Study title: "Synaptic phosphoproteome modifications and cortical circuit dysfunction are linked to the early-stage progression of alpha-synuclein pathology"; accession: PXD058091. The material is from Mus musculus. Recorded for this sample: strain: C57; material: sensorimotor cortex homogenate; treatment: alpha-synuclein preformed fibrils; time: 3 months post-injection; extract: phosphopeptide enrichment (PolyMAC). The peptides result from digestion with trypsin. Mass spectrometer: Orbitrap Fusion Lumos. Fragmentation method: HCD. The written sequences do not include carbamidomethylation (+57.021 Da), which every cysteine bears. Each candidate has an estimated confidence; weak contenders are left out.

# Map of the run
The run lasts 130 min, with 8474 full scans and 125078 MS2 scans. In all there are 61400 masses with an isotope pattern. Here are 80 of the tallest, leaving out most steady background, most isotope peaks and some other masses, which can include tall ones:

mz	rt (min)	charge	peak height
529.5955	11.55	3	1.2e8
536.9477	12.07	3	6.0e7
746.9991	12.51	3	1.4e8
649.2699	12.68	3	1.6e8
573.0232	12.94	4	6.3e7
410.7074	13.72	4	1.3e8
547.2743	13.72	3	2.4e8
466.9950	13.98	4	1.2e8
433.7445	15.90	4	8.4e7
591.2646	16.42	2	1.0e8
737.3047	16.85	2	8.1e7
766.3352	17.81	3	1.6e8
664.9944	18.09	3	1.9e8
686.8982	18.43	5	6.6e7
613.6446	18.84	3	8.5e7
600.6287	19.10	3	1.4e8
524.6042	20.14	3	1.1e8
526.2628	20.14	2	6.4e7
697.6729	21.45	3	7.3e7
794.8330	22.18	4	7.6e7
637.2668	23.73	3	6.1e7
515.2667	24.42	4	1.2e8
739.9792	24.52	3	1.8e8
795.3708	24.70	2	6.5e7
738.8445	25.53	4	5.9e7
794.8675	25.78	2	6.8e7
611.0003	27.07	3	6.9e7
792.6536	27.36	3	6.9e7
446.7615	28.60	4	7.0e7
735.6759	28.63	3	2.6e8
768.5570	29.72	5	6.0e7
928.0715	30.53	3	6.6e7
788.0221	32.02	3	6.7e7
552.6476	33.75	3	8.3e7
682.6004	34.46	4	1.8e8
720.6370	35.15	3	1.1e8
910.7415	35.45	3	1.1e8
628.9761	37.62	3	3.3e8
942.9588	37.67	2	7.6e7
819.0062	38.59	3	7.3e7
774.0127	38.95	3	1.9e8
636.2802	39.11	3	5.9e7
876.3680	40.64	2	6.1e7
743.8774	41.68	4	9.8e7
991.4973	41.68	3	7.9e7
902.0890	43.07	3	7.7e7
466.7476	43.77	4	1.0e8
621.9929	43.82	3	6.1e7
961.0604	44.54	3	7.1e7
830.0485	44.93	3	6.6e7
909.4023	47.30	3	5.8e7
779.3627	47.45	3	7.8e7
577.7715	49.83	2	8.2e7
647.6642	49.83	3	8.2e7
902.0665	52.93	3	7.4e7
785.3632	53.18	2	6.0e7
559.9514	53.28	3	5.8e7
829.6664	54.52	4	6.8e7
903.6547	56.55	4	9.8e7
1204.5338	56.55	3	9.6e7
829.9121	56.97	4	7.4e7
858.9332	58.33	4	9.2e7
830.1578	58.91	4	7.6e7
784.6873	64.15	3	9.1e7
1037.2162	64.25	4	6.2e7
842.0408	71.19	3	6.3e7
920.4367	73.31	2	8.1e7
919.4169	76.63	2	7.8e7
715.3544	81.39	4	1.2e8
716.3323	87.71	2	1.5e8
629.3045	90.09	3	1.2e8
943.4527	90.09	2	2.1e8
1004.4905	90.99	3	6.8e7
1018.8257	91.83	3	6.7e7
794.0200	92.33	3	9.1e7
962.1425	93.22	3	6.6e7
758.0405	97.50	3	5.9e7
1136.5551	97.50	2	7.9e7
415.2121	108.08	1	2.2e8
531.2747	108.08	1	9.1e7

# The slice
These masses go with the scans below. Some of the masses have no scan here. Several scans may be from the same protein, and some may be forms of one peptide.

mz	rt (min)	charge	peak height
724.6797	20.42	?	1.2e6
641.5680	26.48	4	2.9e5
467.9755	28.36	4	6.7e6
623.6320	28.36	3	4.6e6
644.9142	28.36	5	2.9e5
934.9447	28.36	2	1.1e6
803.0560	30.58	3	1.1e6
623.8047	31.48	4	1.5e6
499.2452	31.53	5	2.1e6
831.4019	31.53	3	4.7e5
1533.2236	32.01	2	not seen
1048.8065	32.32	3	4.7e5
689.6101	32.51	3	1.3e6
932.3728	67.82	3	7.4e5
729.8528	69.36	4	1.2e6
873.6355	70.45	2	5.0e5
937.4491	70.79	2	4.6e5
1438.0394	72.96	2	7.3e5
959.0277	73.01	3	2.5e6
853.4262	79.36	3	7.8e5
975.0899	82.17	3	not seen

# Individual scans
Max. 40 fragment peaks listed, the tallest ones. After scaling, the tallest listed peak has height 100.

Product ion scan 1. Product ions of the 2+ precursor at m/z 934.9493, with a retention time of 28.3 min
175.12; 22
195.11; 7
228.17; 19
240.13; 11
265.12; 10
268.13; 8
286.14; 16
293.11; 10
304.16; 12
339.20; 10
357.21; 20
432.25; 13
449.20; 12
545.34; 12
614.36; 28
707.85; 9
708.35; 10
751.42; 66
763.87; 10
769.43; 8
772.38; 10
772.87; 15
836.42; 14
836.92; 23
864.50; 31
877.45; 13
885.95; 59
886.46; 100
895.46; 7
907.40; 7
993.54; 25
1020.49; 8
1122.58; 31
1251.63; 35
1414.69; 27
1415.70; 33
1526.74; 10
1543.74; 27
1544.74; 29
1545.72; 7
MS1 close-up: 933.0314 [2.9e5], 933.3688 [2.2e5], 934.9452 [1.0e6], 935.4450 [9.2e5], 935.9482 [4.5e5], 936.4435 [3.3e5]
Fragment ions: 175.12 is y1 +R, 304.16 is y2 +E, 432.25 is y3 +K, 545.34 is y4 +L, 228.17 is b2 +VK, 357.21 is b3 +E, 907.40 is b7, 1020.49 is b8 +I, 614.36 is y5-H3PO4, 751.42 is y6-H3PO4, 864.50 is y7-H3PO4, 993.54 is y8-H3PO4, 1122.58 is y9-H3PO4, 1251.63 is y10-H3PO4, 1414.69 is y11-H3PO4, 707.85 is y11-H3PO4(2+), 1543.74 is y12-H3PO4, 836.42 is y13-H3PO4(2+), 339.20 is b3-H2O, 885.95 is p-H3PO4(2+), 265.12 is int EY-CO, 293.11 is int EY, 708.35 is y11-H3PO4(2+)+i, 836.92 is y13-H3PO4(2+)+i, 886.46 is p-H3PO4(2+)+i, 1415.70 is y11-H3PO4+i, 1544.74 is y12-H3PO4+i
Best match: VKEYEEEIHS[Phospho]LKER (0.90)

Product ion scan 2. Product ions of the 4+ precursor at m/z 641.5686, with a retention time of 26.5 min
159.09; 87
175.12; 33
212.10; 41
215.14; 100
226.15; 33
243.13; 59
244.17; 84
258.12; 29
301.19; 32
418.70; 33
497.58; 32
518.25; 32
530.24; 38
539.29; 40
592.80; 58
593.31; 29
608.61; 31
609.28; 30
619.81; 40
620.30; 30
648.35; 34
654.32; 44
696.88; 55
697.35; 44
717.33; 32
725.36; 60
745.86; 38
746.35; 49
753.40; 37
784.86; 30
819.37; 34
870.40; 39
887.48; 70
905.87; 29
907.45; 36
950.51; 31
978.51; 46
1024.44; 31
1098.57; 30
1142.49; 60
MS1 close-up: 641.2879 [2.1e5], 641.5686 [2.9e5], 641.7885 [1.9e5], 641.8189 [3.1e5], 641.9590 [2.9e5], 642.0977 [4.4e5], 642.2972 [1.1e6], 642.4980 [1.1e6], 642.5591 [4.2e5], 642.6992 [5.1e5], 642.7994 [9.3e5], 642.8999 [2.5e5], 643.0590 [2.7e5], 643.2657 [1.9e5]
Fragment ions: 301.19 is y3 +PGK, 887.48 is y9, 1098.57 is y11 +PN, 418.70 is b7(2+), 907.45 is b8 +A, 518.25 is b9(2+) +Q, 819.37 is b7-NH3
Best match: REHANIDAQSGSQAPNPSTTISPGK (0.85)

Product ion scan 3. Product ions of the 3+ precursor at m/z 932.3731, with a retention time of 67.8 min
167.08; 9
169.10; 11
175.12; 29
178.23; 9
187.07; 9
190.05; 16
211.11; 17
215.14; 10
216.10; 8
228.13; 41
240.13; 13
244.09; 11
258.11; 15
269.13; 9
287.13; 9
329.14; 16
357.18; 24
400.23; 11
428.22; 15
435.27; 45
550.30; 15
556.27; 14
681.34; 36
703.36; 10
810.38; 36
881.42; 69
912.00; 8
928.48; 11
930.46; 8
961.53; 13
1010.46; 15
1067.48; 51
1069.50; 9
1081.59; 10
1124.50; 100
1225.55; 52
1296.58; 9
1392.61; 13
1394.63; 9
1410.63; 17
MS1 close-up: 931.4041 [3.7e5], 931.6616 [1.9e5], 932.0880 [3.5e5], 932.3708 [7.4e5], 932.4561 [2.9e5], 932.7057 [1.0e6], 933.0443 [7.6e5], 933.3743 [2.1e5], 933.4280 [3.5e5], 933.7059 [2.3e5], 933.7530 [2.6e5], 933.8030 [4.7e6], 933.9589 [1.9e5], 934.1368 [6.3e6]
Fragment ions: 175.12 is y1 +R, 435.27 is y3 +FL, 550.30 is y4 +D, 681.34 is y5 +M, 810.38 is y6 +E, 881.42 is y7 +A, 1010.46 is y8 +E, 1067.48 is y9 +G, 1124.50 is y10 +G, 1225.55 is y11 +T, 1296.58 is y12 +A, 1410.63 is y14 +GG, 228.13 is b2 +VQ, 357.18 is b3 +E, 428.22 is b4 +A, 556.27 is b5 +Q, 1392.61 is y14-H2O, 211.11 is b2-NH3, 187.07 is int EG, 216.10 is int TGG, 244.09 is int QD, 258.11 is int QE, 287.13 is int GGAT, 329.14 is int QEA
Best match: VQEAQDSDS[Phospho]DTEGGATGGEAEMDFLR (0.40); else VQEAQDS[Phospho]DSDTEGGATGGEAEMDFLR (0.40); else VQEAQDSDSDT[Phospho]EGGATGGEAEMDFLR (0.20)

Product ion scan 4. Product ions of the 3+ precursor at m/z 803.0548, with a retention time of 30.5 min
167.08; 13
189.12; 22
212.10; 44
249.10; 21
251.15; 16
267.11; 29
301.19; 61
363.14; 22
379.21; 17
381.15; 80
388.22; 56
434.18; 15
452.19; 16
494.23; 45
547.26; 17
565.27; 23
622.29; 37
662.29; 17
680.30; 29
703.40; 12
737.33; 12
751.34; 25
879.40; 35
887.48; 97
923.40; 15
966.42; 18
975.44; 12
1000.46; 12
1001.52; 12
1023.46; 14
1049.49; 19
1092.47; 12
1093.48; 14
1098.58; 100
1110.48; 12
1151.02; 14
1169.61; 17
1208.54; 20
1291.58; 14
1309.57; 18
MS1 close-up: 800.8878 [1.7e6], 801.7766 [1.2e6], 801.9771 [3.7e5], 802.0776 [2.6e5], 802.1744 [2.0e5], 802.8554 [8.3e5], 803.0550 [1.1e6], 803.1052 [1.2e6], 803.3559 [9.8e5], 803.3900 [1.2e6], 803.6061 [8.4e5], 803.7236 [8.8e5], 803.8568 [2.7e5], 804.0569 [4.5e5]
Relative to scan 2, this peptide measures about 156.10 Da lighter. Recurring here: scan 2's y3, y9 and y11. Moved by the same mass: scan 2's b8 to 751.34 (b7 here).
Fragment ions: 301.19 is y3 +PGK, 388.22 is y4 +S, 703.40 is y7 +TTI, 887.48 is y9 +PS, 1001.52 is y10 +N, 1098.58 is y11 +P, 1169.61 is y12 +A, 267.11 is b2 +EH, 452.19 is b4 +AN, 565.27 is b5 +I, 680.30 is b6 +D, 751.34 is b7 +A, 879.40 is b8 +Q, 966.42 is b9 +S, 1023.46 is b10 +G, 1110.48 is b11 +S, 1309.57 is b13 +QA, 249.10 is b2-H2O, 434.18 is b4-H2O, 547.26 is b5-H2O, 662.29 is b6-H2O, 1092.47 is b11-H2O, 1291.58 is b13-H2O, 212.10 is int PN
Best match: EHANIDAQSGSQAPNPSTTISPGK (0.98)

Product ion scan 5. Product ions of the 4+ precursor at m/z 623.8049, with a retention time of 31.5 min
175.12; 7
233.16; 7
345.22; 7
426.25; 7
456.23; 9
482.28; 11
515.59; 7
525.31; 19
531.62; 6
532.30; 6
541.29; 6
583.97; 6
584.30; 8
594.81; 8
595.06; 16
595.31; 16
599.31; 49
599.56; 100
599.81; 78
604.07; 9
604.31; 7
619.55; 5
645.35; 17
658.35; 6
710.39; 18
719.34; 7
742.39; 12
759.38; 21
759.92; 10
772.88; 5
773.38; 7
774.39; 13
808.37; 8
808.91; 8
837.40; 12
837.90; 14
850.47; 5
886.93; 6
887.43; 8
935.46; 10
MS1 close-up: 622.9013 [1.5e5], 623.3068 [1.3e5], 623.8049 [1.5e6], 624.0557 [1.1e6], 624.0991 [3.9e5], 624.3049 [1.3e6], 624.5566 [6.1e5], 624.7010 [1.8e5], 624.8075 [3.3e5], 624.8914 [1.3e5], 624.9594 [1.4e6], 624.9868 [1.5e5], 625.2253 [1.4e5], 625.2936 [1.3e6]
Fragment ions: 175.12 is y1 +R, 345.22 is y3 +LG, 482.28 is y4 +H, 645.35 is y5 +Y, 774.39 is y6 +E, 456.23 is y7(2+) +H, 772.88 is y13(2+), 515.59 is y13(3+), 837.40 is y14(2+) +E, 886.93 is y15(2+) +V, 935.46 is y16(2+) +P, 426.25 is b4-H3PO4, 525.31 is b5-H3PO4, 850.47 is b8-H3PO4, 532.30 is b10-H3PO4(2+), 742.39 is b14-H3PO4(2+), 599.31 is p-H3PO4(4+), 619.55 is p-NH3(4+), 599.56 is p-H3PO4(4+)+i, 599.81 is p-H3PO4(4+)+2i, 773.38 is y13(2+)+i, 837.90 is y14(2+)+i, 887.43 is y15(2+)+i
Best match: RTVS[Phospho]VPVEGRPHGEHEYHLGR (0.70); else RT[Phospho]VSVPVEGRPHGEHEYHLGR (0.30)

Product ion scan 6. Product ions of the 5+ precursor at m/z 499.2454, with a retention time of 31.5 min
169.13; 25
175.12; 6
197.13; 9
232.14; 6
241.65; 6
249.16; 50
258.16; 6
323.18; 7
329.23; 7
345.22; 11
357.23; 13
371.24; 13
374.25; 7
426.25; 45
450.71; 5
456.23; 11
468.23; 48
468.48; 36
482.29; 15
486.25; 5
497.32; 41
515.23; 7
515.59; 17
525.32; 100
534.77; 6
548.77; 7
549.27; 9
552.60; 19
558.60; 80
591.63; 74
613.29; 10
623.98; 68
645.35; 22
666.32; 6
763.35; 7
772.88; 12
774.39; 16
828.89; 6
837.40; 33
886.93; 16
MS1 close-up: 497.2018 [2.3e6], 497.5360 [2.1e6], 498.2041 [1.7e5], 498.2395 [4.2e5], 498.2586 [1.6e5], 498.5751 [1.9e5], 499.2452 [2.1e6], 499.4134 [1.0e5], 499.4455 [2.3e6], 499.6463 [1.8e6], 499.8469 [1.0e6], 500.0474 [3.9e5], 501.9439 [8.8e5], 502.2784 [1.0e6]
Fragment ions: 175.12 is y1 +R, 232.14 is y2 +G, 345.22 is y3 +L, 482.29 is y4 +H, 241.65 is y4(2+), 645.35 is y5 +Y, 323.18 is y5(2+), 774.39 is y6 +E, 456.23 is y7(2+) +H, 549.27 is y9(2+) +GE, 666.32 is y11(2+) +PH, 772.88 is y13(2+) +GR, 515.59 is y13(3+), 837.40 is y14(2+) +E, 558.60 is y14(3+), 886.93 is y15(2+) +V, 591.63 is y15(3+), 623.98 is y16(3+) +P, 258.16 is b2 +RT, 357.23 is b3 +V, 828.89 is y14-NH3(2+), 426.25 is b4-H3PO4, 525.32 is b5-H3PO4, 329.23 is a3, 169.13 is int VP-CO, 197.13 is int VP
Best match: RTVS[Phospho]VPVEGRPHGEHEYHLGR (0.98)

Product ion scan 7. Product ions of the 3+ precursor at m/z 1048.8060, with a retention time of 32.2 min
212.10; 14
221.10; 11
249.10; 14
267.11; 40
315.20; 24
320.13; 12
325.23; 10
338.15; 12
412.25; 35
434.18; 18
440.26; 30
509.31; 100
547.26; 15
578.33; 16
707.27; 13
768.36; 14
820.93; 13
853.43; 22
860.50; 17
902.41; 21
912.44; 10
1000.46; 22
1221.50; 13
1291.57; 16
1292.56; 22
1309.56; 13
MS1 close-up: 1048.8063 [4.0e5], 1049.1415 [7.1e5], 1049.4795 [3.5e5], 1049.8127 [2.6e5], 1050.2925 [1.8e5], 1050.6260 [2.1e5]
Fragment ions: 315.20 is y3 +PAK, 412.25 is y4 +P, 509.31 is y5 +P, 267.11 is b2 +EH, 338.15 is b3 +A, 578.33 is y6-H3PO4, 860.50 is y9-H3PO4, 249.10 is b2-H2O, 320.13 is b3-H2O, 434.18 is b4-H2O, 547.26 is b5-H2O, 1221.50 is b12-NH3, 1291.57 is b13-H2O, 1292.56 is b13-NH3, 212.10 is int PN
Best match: EHANIDAQSGSQAPNPSTTIS[Phospho]PGKS[Phospho]PPPAK (0.55); else EHANIDAQSGSQAPNPS[Phospho]TTISPGKS[Phospho]PPPAK (0.10); else EHANIDAQSGSQAPNPSTT[Phospho]ISPGKS[Phospho]PPPAK (0.10); else EHANIDAQSGSQAPNPST[Phospho]TISPGKS[Phospho]PPPAK (0.05)

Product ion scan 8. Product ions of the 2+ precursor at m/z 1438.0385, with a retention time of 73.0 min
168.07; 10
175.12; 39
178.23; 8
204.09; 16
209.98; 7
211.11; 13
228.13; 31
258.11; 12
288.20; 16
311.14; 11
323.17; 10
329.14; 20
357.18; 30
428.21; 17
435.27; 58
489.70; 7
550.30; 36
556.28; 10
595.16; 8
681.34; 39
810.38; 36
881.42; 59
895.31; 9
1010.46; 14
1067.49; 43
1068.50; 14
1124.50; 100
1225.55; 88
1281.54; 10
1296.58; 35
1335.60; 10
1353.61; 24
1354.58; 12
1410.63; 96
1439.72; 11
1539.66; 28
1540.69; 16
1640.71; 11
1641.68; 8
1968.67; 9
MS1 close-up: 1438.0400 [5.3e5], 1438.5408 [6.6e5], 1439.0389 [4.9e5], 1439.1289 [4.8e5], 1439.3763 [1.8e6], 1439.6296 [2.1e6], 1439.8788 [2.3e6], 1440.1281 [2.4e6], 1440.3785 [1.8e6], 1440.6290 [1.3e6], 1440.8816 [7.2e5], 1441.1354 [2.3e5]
Fragment ions: 175.12 is y1 +R, 288.20 is y2 +L, 435.27 is y3 +F, 550.30 is y4 +D, 681.34 is y5 +M, 810.38 is y6 +E, 881.42 is y7 +A, 1010.46 is y8 +E, 1067.49 is y9 +G, 1124.50 is y10 +G, 1225.55 is y11 +T, 1296.58 is y12 +A, 1353.61 is y13 +G, 1410.63 is y14 +G, 1539.66 is y15 +E, 1640.71 is y16 +T, 228.13 is b2 +VQ, 357.18 is b3 +E, 428.21 is b4 +A, 1335.60 is y13-H2O, 211.11 is b2-NH3, 258.11 is int QE, 311.14 is int QEA-H2O, 329.14 is int QEA
Best match: VQEAQDS[Phospho]DS[Phospho]DTEGGATGGEAEMDFLR (0.85); else VQEAQDSDS[Phospho]DT[Phospho]EGGATGGEAEMDFLR (0.05); else VQEAQDS[Phospho]DSDT[Phospho]EGGATGGEAEMDFLR (0.05)

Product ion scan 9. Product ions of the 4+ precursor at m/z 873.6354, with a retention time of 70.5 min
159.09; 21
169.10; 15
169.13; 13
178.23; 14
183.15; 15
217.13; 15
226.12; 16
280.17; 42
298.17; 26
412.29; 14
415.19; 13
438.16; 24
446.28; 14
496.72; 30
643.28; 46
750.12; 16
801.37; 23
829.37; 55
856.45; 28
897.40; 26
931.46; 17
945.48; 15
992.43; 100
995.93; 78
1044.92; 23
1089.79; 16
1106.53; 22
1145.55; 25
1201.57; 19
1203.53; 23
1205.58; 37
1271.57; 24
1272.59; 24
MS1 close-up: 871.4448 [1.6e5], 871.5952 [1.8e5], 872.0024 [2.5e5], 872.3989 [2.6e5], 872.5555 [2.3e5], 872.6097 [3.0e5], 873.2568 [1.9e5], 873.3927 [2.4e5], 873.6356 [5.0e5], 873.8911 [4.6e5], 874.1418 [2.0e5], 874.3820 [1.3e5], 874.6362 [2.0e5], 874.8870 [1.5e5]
Fragment ions: 446.28 is y5, 1044.92 is y27(2+), 643.28 is b5, 829.37 is b6 +W, 992.43 is b7 +Y, 496.72 is b7(2+), 1145.55 is y16-H3PO4, 995.93 is y27-H3PO4(2+), 1271.57 is b10-H2O, 1272.59 is b10-NH3, 801.37 is a6, 159.09 is imm. W
Best match: HFTEQWYPVTLPTGSGGSGGMGSGGGGGS[Phospho]GGGSGGKGK selected as M+1 (0.15); else HFTEQWYPVTLPTGSGGSGGMGSGGGGGSGGGS[Phospho]GGKGK selected as M+1 (0.15); else HFTEQWYPVTLPTGSGGSGGMGS[Phospho]GGGGGSGGGSGGKGK selected as M+1 (0.10); else HFTEQWYPVTLPTGS[Phospho]GGSGGMGSGGGGGSGGGSGGKGK selected as M+1 (0.05)

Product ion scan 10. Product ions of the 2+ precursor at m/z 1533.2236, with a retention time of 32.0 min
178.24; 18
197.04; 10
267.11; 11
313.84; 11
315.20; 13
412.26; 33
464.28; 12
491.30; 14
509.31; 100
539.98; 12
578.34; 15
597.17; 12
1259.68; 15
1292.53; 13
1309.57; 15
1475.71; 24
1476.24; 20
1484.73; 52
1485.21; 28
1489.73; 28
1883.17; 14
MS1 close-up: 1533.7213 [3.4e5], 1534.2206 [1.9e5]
Fragment ions: 315.20 is y3 +PAK, 412.26 is y4 +P, 509.31 is y5 +P, 267.11 is b2 +EH, 1309.57 is b13
Best match: EHANIDAQSGSQAPNPSTTISPGKS[Phospho]PPPAK selected as M+1 (0.50); else EHANIDAQSGSQAPNPSTTIS[Phospho]PGKSPPPAK selected as M+1 (0.05)

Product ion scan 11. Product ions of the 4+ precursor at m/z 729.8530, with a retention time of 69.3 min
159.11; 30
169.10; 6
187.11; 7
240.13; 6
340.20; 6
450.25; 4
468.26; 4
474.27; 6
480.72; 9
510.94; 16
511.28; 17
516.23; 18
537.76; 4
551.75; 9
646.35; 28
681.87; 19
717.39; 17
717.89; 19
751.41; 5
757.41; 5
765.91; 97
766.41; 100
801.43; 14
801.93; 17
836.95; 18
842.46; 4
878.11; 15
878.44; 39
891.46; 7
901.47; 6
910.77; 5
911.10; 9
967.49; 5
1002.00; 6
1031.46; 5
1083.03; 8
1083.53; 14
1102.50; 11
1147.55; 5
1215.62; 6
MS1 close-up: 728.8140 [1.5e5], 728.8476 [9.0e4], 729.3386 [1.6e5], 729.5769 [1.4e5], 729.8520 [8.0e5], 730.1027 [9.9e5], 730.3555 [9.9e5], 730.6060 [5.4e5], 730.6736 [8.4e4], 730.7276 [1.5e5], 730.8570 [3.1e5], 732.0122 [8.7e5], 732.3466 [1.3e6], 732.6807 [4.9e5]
Fragment ions: 891.46 is y8, 646.35 is y11(2+) +PFR, 681.87 is y12(2+) +A, 717.39 is y13(2+) +A, 765.91 is y14(2+) +P, 510.94 is y14(3+), 801.43 is y15(2+) +A, 836.95 is y16(2+) +A, 901.47 is y17(2+) +E, 910.77 is y25(3+), 187.11 is b2 +SV, 757.41 is y14-NH3(2+), 1083.03 is y20-H3PO4(2+), 169.10 is b2-H2O, 159.11 is a2, 240.13 is int AAP, 340.20 is int PGGK, 468.26 is int PGGKQ, 511.28 is y14(3+)+i, 717.89 is y13(2+)+i, 766.41 is y14(2+)+i, 801.93 is y15(2+)+i, 911.10 is y25(3+)+i, 1083.53 is y20-H3PO4(2+)+i
Best match: SVPGGKQYS[Phospho]MEAAPAAPFRPSQGFLSR (0.65); else SVPGGKQY[Phospho]SMEAAPAAPFRPSQGFLSR (0.20)

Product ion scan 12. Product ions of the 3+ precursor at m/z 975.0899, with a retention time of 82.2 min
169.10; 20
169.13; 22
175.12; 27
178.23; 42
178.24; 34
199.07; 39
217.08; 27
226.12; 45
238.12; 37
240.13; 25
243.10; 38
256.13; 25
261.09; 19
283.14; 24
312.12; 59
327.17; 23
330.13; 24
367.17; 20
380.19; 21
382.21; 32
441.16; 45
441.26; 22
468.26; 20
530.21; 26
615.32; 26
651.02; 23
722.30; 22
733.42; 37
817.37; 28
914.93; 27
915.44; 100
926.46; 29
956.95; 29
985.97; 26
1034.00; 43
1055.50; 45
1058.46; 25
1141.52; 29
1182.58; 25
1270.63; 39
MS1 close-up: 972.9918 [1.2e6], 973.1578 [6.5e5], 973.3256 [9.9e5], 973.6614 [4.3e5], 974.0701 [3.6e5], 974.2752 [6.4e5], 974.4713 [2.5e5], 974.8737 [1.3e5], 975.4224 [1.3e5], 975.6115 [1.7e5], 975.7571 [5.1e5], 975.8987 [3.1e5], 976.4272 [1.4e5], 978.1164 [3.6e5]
Fragment ions: 175.12 is y1 +R, 468.26 is y4 +HGV, 914.93 is y15(2+), 243.10 is b2 +[Acetyl]-AE, 330.13 is b3 +S, 530.21 is b5 +EA, 312.12 is b3-H2O, 441.16 is b4-H2O, 238.12 is int TPG-H2O, 256.13 is int TPG
Best match: [Acetyl]-AESEAETPGT[Phospho]PGEFESKYFEFHGVR (0.45); else [Acetyl]-AESEAET[Phospho]PGTPGEFESKYFEFHGVR (0.30)

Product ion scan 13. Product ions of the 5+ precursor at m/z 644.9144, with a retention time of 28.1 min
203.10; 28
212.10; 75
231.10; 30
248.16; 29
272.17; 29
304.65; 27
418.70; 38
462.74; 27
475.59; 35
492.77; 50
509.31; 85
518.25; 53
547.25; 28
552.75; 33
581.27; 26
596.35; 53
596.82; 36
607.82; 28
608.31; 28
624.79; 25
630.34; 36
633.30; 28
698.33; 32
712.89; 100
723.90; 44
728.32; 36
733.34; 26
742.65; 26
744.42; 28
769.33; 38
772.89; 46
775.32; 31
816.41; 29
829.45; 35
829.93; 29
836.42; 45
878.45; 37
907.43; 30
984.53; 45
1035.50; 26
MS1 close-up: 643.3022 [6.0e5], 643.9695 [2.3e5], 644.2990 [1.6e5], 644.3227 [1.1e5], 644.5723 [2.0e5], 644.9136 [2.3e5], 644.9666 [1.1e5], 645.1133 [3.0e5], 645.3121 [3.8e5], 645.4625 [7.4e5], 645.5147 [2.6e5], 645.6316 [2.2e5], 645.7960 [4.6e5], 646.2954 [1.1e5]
Against scan 2, this peptide measures about 657.29 Da heavier. Recurring here: scan 2's b7(2+), b8 and b9(2+).
Fragment ions: 509.31 is y5, 596.35 is y6 +S, 772.89 is y15(2+), 878.45 is y17(2+) +PN, 304.65 is b5(2+), 418.70 is b7(2+) +ID, 907.43 is b8 +A, 1035.50 is b9 +Q, 518.25 is b9(2+), 733.34 is b14(2+), 723.90 is y15-H3PO4(2+), 829.45 is y17-H3PO4(2+), 203.10 is b3-H2O(2+), 581.27 is b11-H2O(2+), 624.79 is b12-H2O(2+), 212.10 is int PN
Best match: REHANIDAQSGSQAPNPSTTIS[Phospho]PGKSPPPAK (0.55); else REHANIDAQSGSQAPNPSTT[Phospho]ISPGKSPPPAK (0.10); else REHANIDAQSGSQAPNPST[Phospho]TISPGKSPPPAK (0.10); else REHANIDAQSGSQAPNPS[Phospho]TTISPGKSPPPAK (0.05)

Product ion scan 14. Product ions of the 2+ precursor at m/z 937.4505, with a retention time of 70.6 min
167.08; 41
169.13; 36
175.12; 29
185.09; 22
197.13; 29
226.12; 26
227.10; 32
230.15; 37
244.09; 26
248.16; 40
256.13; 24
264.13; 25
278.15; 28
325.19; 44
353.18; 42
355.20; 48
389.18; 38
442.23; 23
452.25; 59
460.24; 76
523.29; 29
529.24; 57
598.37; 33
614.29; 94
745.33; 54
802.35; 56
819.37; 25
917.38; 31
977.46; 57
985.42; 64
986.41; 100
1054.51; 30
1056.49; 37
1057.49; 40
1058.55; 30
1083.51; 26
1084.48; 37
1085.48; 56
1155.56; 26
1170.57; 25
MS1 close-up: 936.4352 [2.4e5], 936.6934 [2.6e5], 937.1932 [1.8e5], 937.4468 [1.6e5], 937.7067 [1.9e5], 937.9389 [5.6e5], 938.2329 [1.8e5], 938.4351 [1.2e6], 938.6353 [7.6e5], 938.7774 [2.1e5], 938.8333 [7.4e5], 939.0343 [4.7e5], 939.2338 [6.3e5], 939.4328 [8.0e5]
Fragment ions: none made
Best match: unknown

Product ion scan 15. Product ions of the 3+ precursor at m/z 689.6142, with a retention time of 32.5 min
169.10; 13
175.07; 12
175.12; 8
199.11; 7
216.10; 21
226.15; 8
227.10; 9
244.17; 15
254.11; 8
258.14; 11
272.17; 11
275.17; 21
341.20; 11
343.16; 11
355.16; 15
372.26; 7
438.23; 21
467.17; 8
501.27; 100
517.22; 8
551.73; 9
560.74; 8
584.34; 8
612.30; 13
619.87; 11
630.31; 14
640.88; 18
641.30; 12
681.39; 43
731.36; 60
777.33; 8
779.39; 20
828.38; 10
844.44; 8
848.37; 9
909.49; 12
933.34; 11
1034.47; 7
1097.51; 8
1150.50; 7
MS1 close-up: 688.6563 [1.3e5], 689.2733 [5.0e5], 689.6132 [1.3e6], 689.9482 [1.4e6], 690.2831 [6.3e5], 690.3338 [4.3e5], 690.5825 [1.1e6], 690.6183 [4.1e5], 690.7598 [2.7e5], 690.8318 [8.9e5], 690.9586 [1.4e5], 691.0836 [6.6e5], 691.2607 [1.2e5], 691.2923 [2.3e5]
Fragment ions: 275.17 is y2 +QK, 501.27 is y4 +PE, 630.31 is y5 +E, 731.36 is y6 +T, 844.44 is y7 +I, 175.07 is b2 +SS, 343.16 is b4 +PA, 258.14 is y2-NH3, 612.30 is y5-H2O, 254.11 is b3-H2O, 169.10 is int PA, 199.11 is int EP-CO, 227.10 is int EP, 355.16 is int PEQ
Best match: SSPAYCTS[Phospho]SSDITEPEQK (0.25); else SSPAYCTSS[Phospho]SDITEPEQK (0.25); else SSPAYCTSSS[Phospho]DITEPEQK (0.20); else SSPAYCT[Phospho]SSSDITEPEQK (0.15)

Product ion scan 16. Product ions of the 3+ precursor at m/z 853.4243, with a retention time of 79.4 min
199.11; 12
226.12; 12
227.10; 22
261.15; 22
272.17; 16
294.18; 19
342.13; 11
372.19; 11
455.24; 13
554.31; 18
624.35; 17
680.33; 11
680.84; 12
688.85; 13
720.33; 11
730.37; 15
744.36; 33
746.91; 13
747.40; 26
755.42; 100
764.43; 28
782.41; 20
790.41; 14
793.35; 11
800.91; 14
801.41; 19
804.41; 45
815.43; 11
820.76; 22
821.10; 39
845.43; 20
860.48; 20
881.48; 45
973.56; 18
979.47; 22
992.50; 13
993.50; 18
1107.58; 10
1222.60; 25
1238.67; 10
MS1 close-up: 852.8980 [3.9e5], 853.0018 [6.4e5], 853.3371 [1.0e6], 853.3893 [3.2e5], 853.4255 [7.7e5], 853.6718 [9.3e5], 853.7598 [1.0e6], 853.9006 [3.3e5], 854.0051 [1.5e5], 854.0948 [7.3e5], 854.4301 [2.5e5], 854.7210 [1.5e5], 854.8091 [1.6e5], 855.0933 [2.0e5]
Fragment ions: 261.15 is y2 +NK, 747.40 is y7, 860.48 is y8 +L, 973.56 is y9 +L, 1238.67 is y11 +HQ, 790.41 is y14(2+) +PED, 979.47 is b9, 793.35 is b14(2+), 372.19 is y3-NH3, 730.37 is y7-NH3, 624.35 is b6-H3PO4, 782.41 is b8-H3PO4, 881.48 is b9-H3PO4, 1107.58 is b11-H3PO4, 1222.60 is b12-H3PO4, 680.33 is b13-H3PO4(2+), 720.33 is b13-H2O(2+), 744.36 is b14-H3PO4(2+), 800.91 is b15-H3PO4(2+), 820.76 is p-H3PO4(3+), 199.11 is int PE-CO, 227.10 is int PE, 342.13 is int PED, 680.84 is b13-H3PO4(2+)+i, 801.41 is b15-H3PO4(2+)+i, 821.10 is p-H3PO4(3+)+i
Best match: RGLS[Phospho]LDSAVPEDHQLLGSLTQNK (0.85); else RGLSLDS[Phospho]AVPEDHQLLGSLTQNK (0.05)

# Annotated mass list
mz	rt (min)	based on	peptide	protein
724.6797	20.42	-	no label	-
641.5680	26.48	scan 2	REHANIDAQSGSQAPNPSTTISPGK	Sirt2
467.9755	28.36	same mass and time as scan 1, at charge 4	VKEYEEEIHS[Phospho]LKER	Syngap1
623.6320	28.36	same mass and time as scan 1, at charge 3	VKEYEEEIHS[Phospho]LKER	Syngap1
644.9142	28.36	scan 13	REHANIDAQSGSQAPNPSTTIS[Phospho]PGKSPPPAK (site uncertain)	Sirt2
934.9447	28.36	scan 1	VKEYEEEIHS[Phospho]LKER	Syngap1
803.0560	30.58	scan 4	EHANIDAQSGSQAPNPSTTISPGK	Sirt2
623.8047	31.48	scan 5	RTVS[Phospho]VPVEGRPHGEHEYHLGR (site uncertain)	Syngap1
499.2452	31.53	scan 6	RTVS[Phospho]VPVEGRPHGEHEYHLGR	Syngap1
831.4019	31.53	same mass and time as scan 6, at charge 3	RTVS[Phospho]VPVEGRPHGEHEYHLGR	Syngap1
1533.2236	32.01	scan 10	EHANIDAQSGSQAPNPSTTISPGKS[Phospho]PPPAK selected as M+1 (only a guess)	Sirt2, if the peptide is right
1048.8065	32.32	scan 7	EHANIDAQSGSQAPNPSTTIS[Phospho]PGKS[Phospho]PPPAK (site uncertain)	Sirt2
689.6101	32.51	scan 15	SSPAYCTS[Phospho]SSDITEPEQK (site uncertain)	Syngap1
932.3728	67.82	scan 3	VQEAQDSDS[Phospho]DTEGGATGGEAEMDFLR (site uncertain)	Sirt2
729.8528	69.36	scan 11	SVPGGKQYS[Phospho]MEAAPAAPFRPSQGFLSR (site uncertain)	Syngap1
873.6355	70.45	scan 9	HFTEQWYPVTLPTGSGGSGGMGSGGGGGS[Phospho]GGGSGGKGK selected as M+1 (only a guess)	Syngap1, if the peptide is right
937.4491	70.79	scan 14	no label	-
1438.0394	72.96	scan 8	VQEAQDS[Phospho]DS[Phospho]DTEGGATGGEAEMDFLR (site uncertain)	Sirt2
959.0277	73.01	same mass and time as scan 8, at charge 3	VQEAQDS[Phospho]DS[Phospho]DTEGGATGGEAEMDFLR (site uncertain)	Sirt2
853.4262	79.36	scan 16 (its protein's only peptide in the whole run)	RGLS[Phospho]LDSAVPEDHQLLGSLTQNK (site uncertain)	Tph2 (rests on one peptide)
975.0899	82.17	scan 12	[Acetyl]-AESEAETPGT[Phospho]PGEFESKYFEFHGVR (only a guess)	Sult4a1, if the peptide is right

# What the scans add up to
- Scans 1, 5, 6, 11 and 15: 4 peptides of Ras/Rap GTPase-activating protein SynGAP (Syngap1, F6SEU4). These scans cover residues 84-104, 109-135, 816-833 and 1192-1205 of its 1340 residues. Scan 9 may belong here too.
- Scans 2, 3, 4, 7, 8 and 13: 5 peptides of NAD-dependent protein deacetylase sirtuin-2 (Sirt2, Q8VDQ8). These scans cover residues 17-42 and 347-377 of its 389 residues. Scan 10 may belong here too.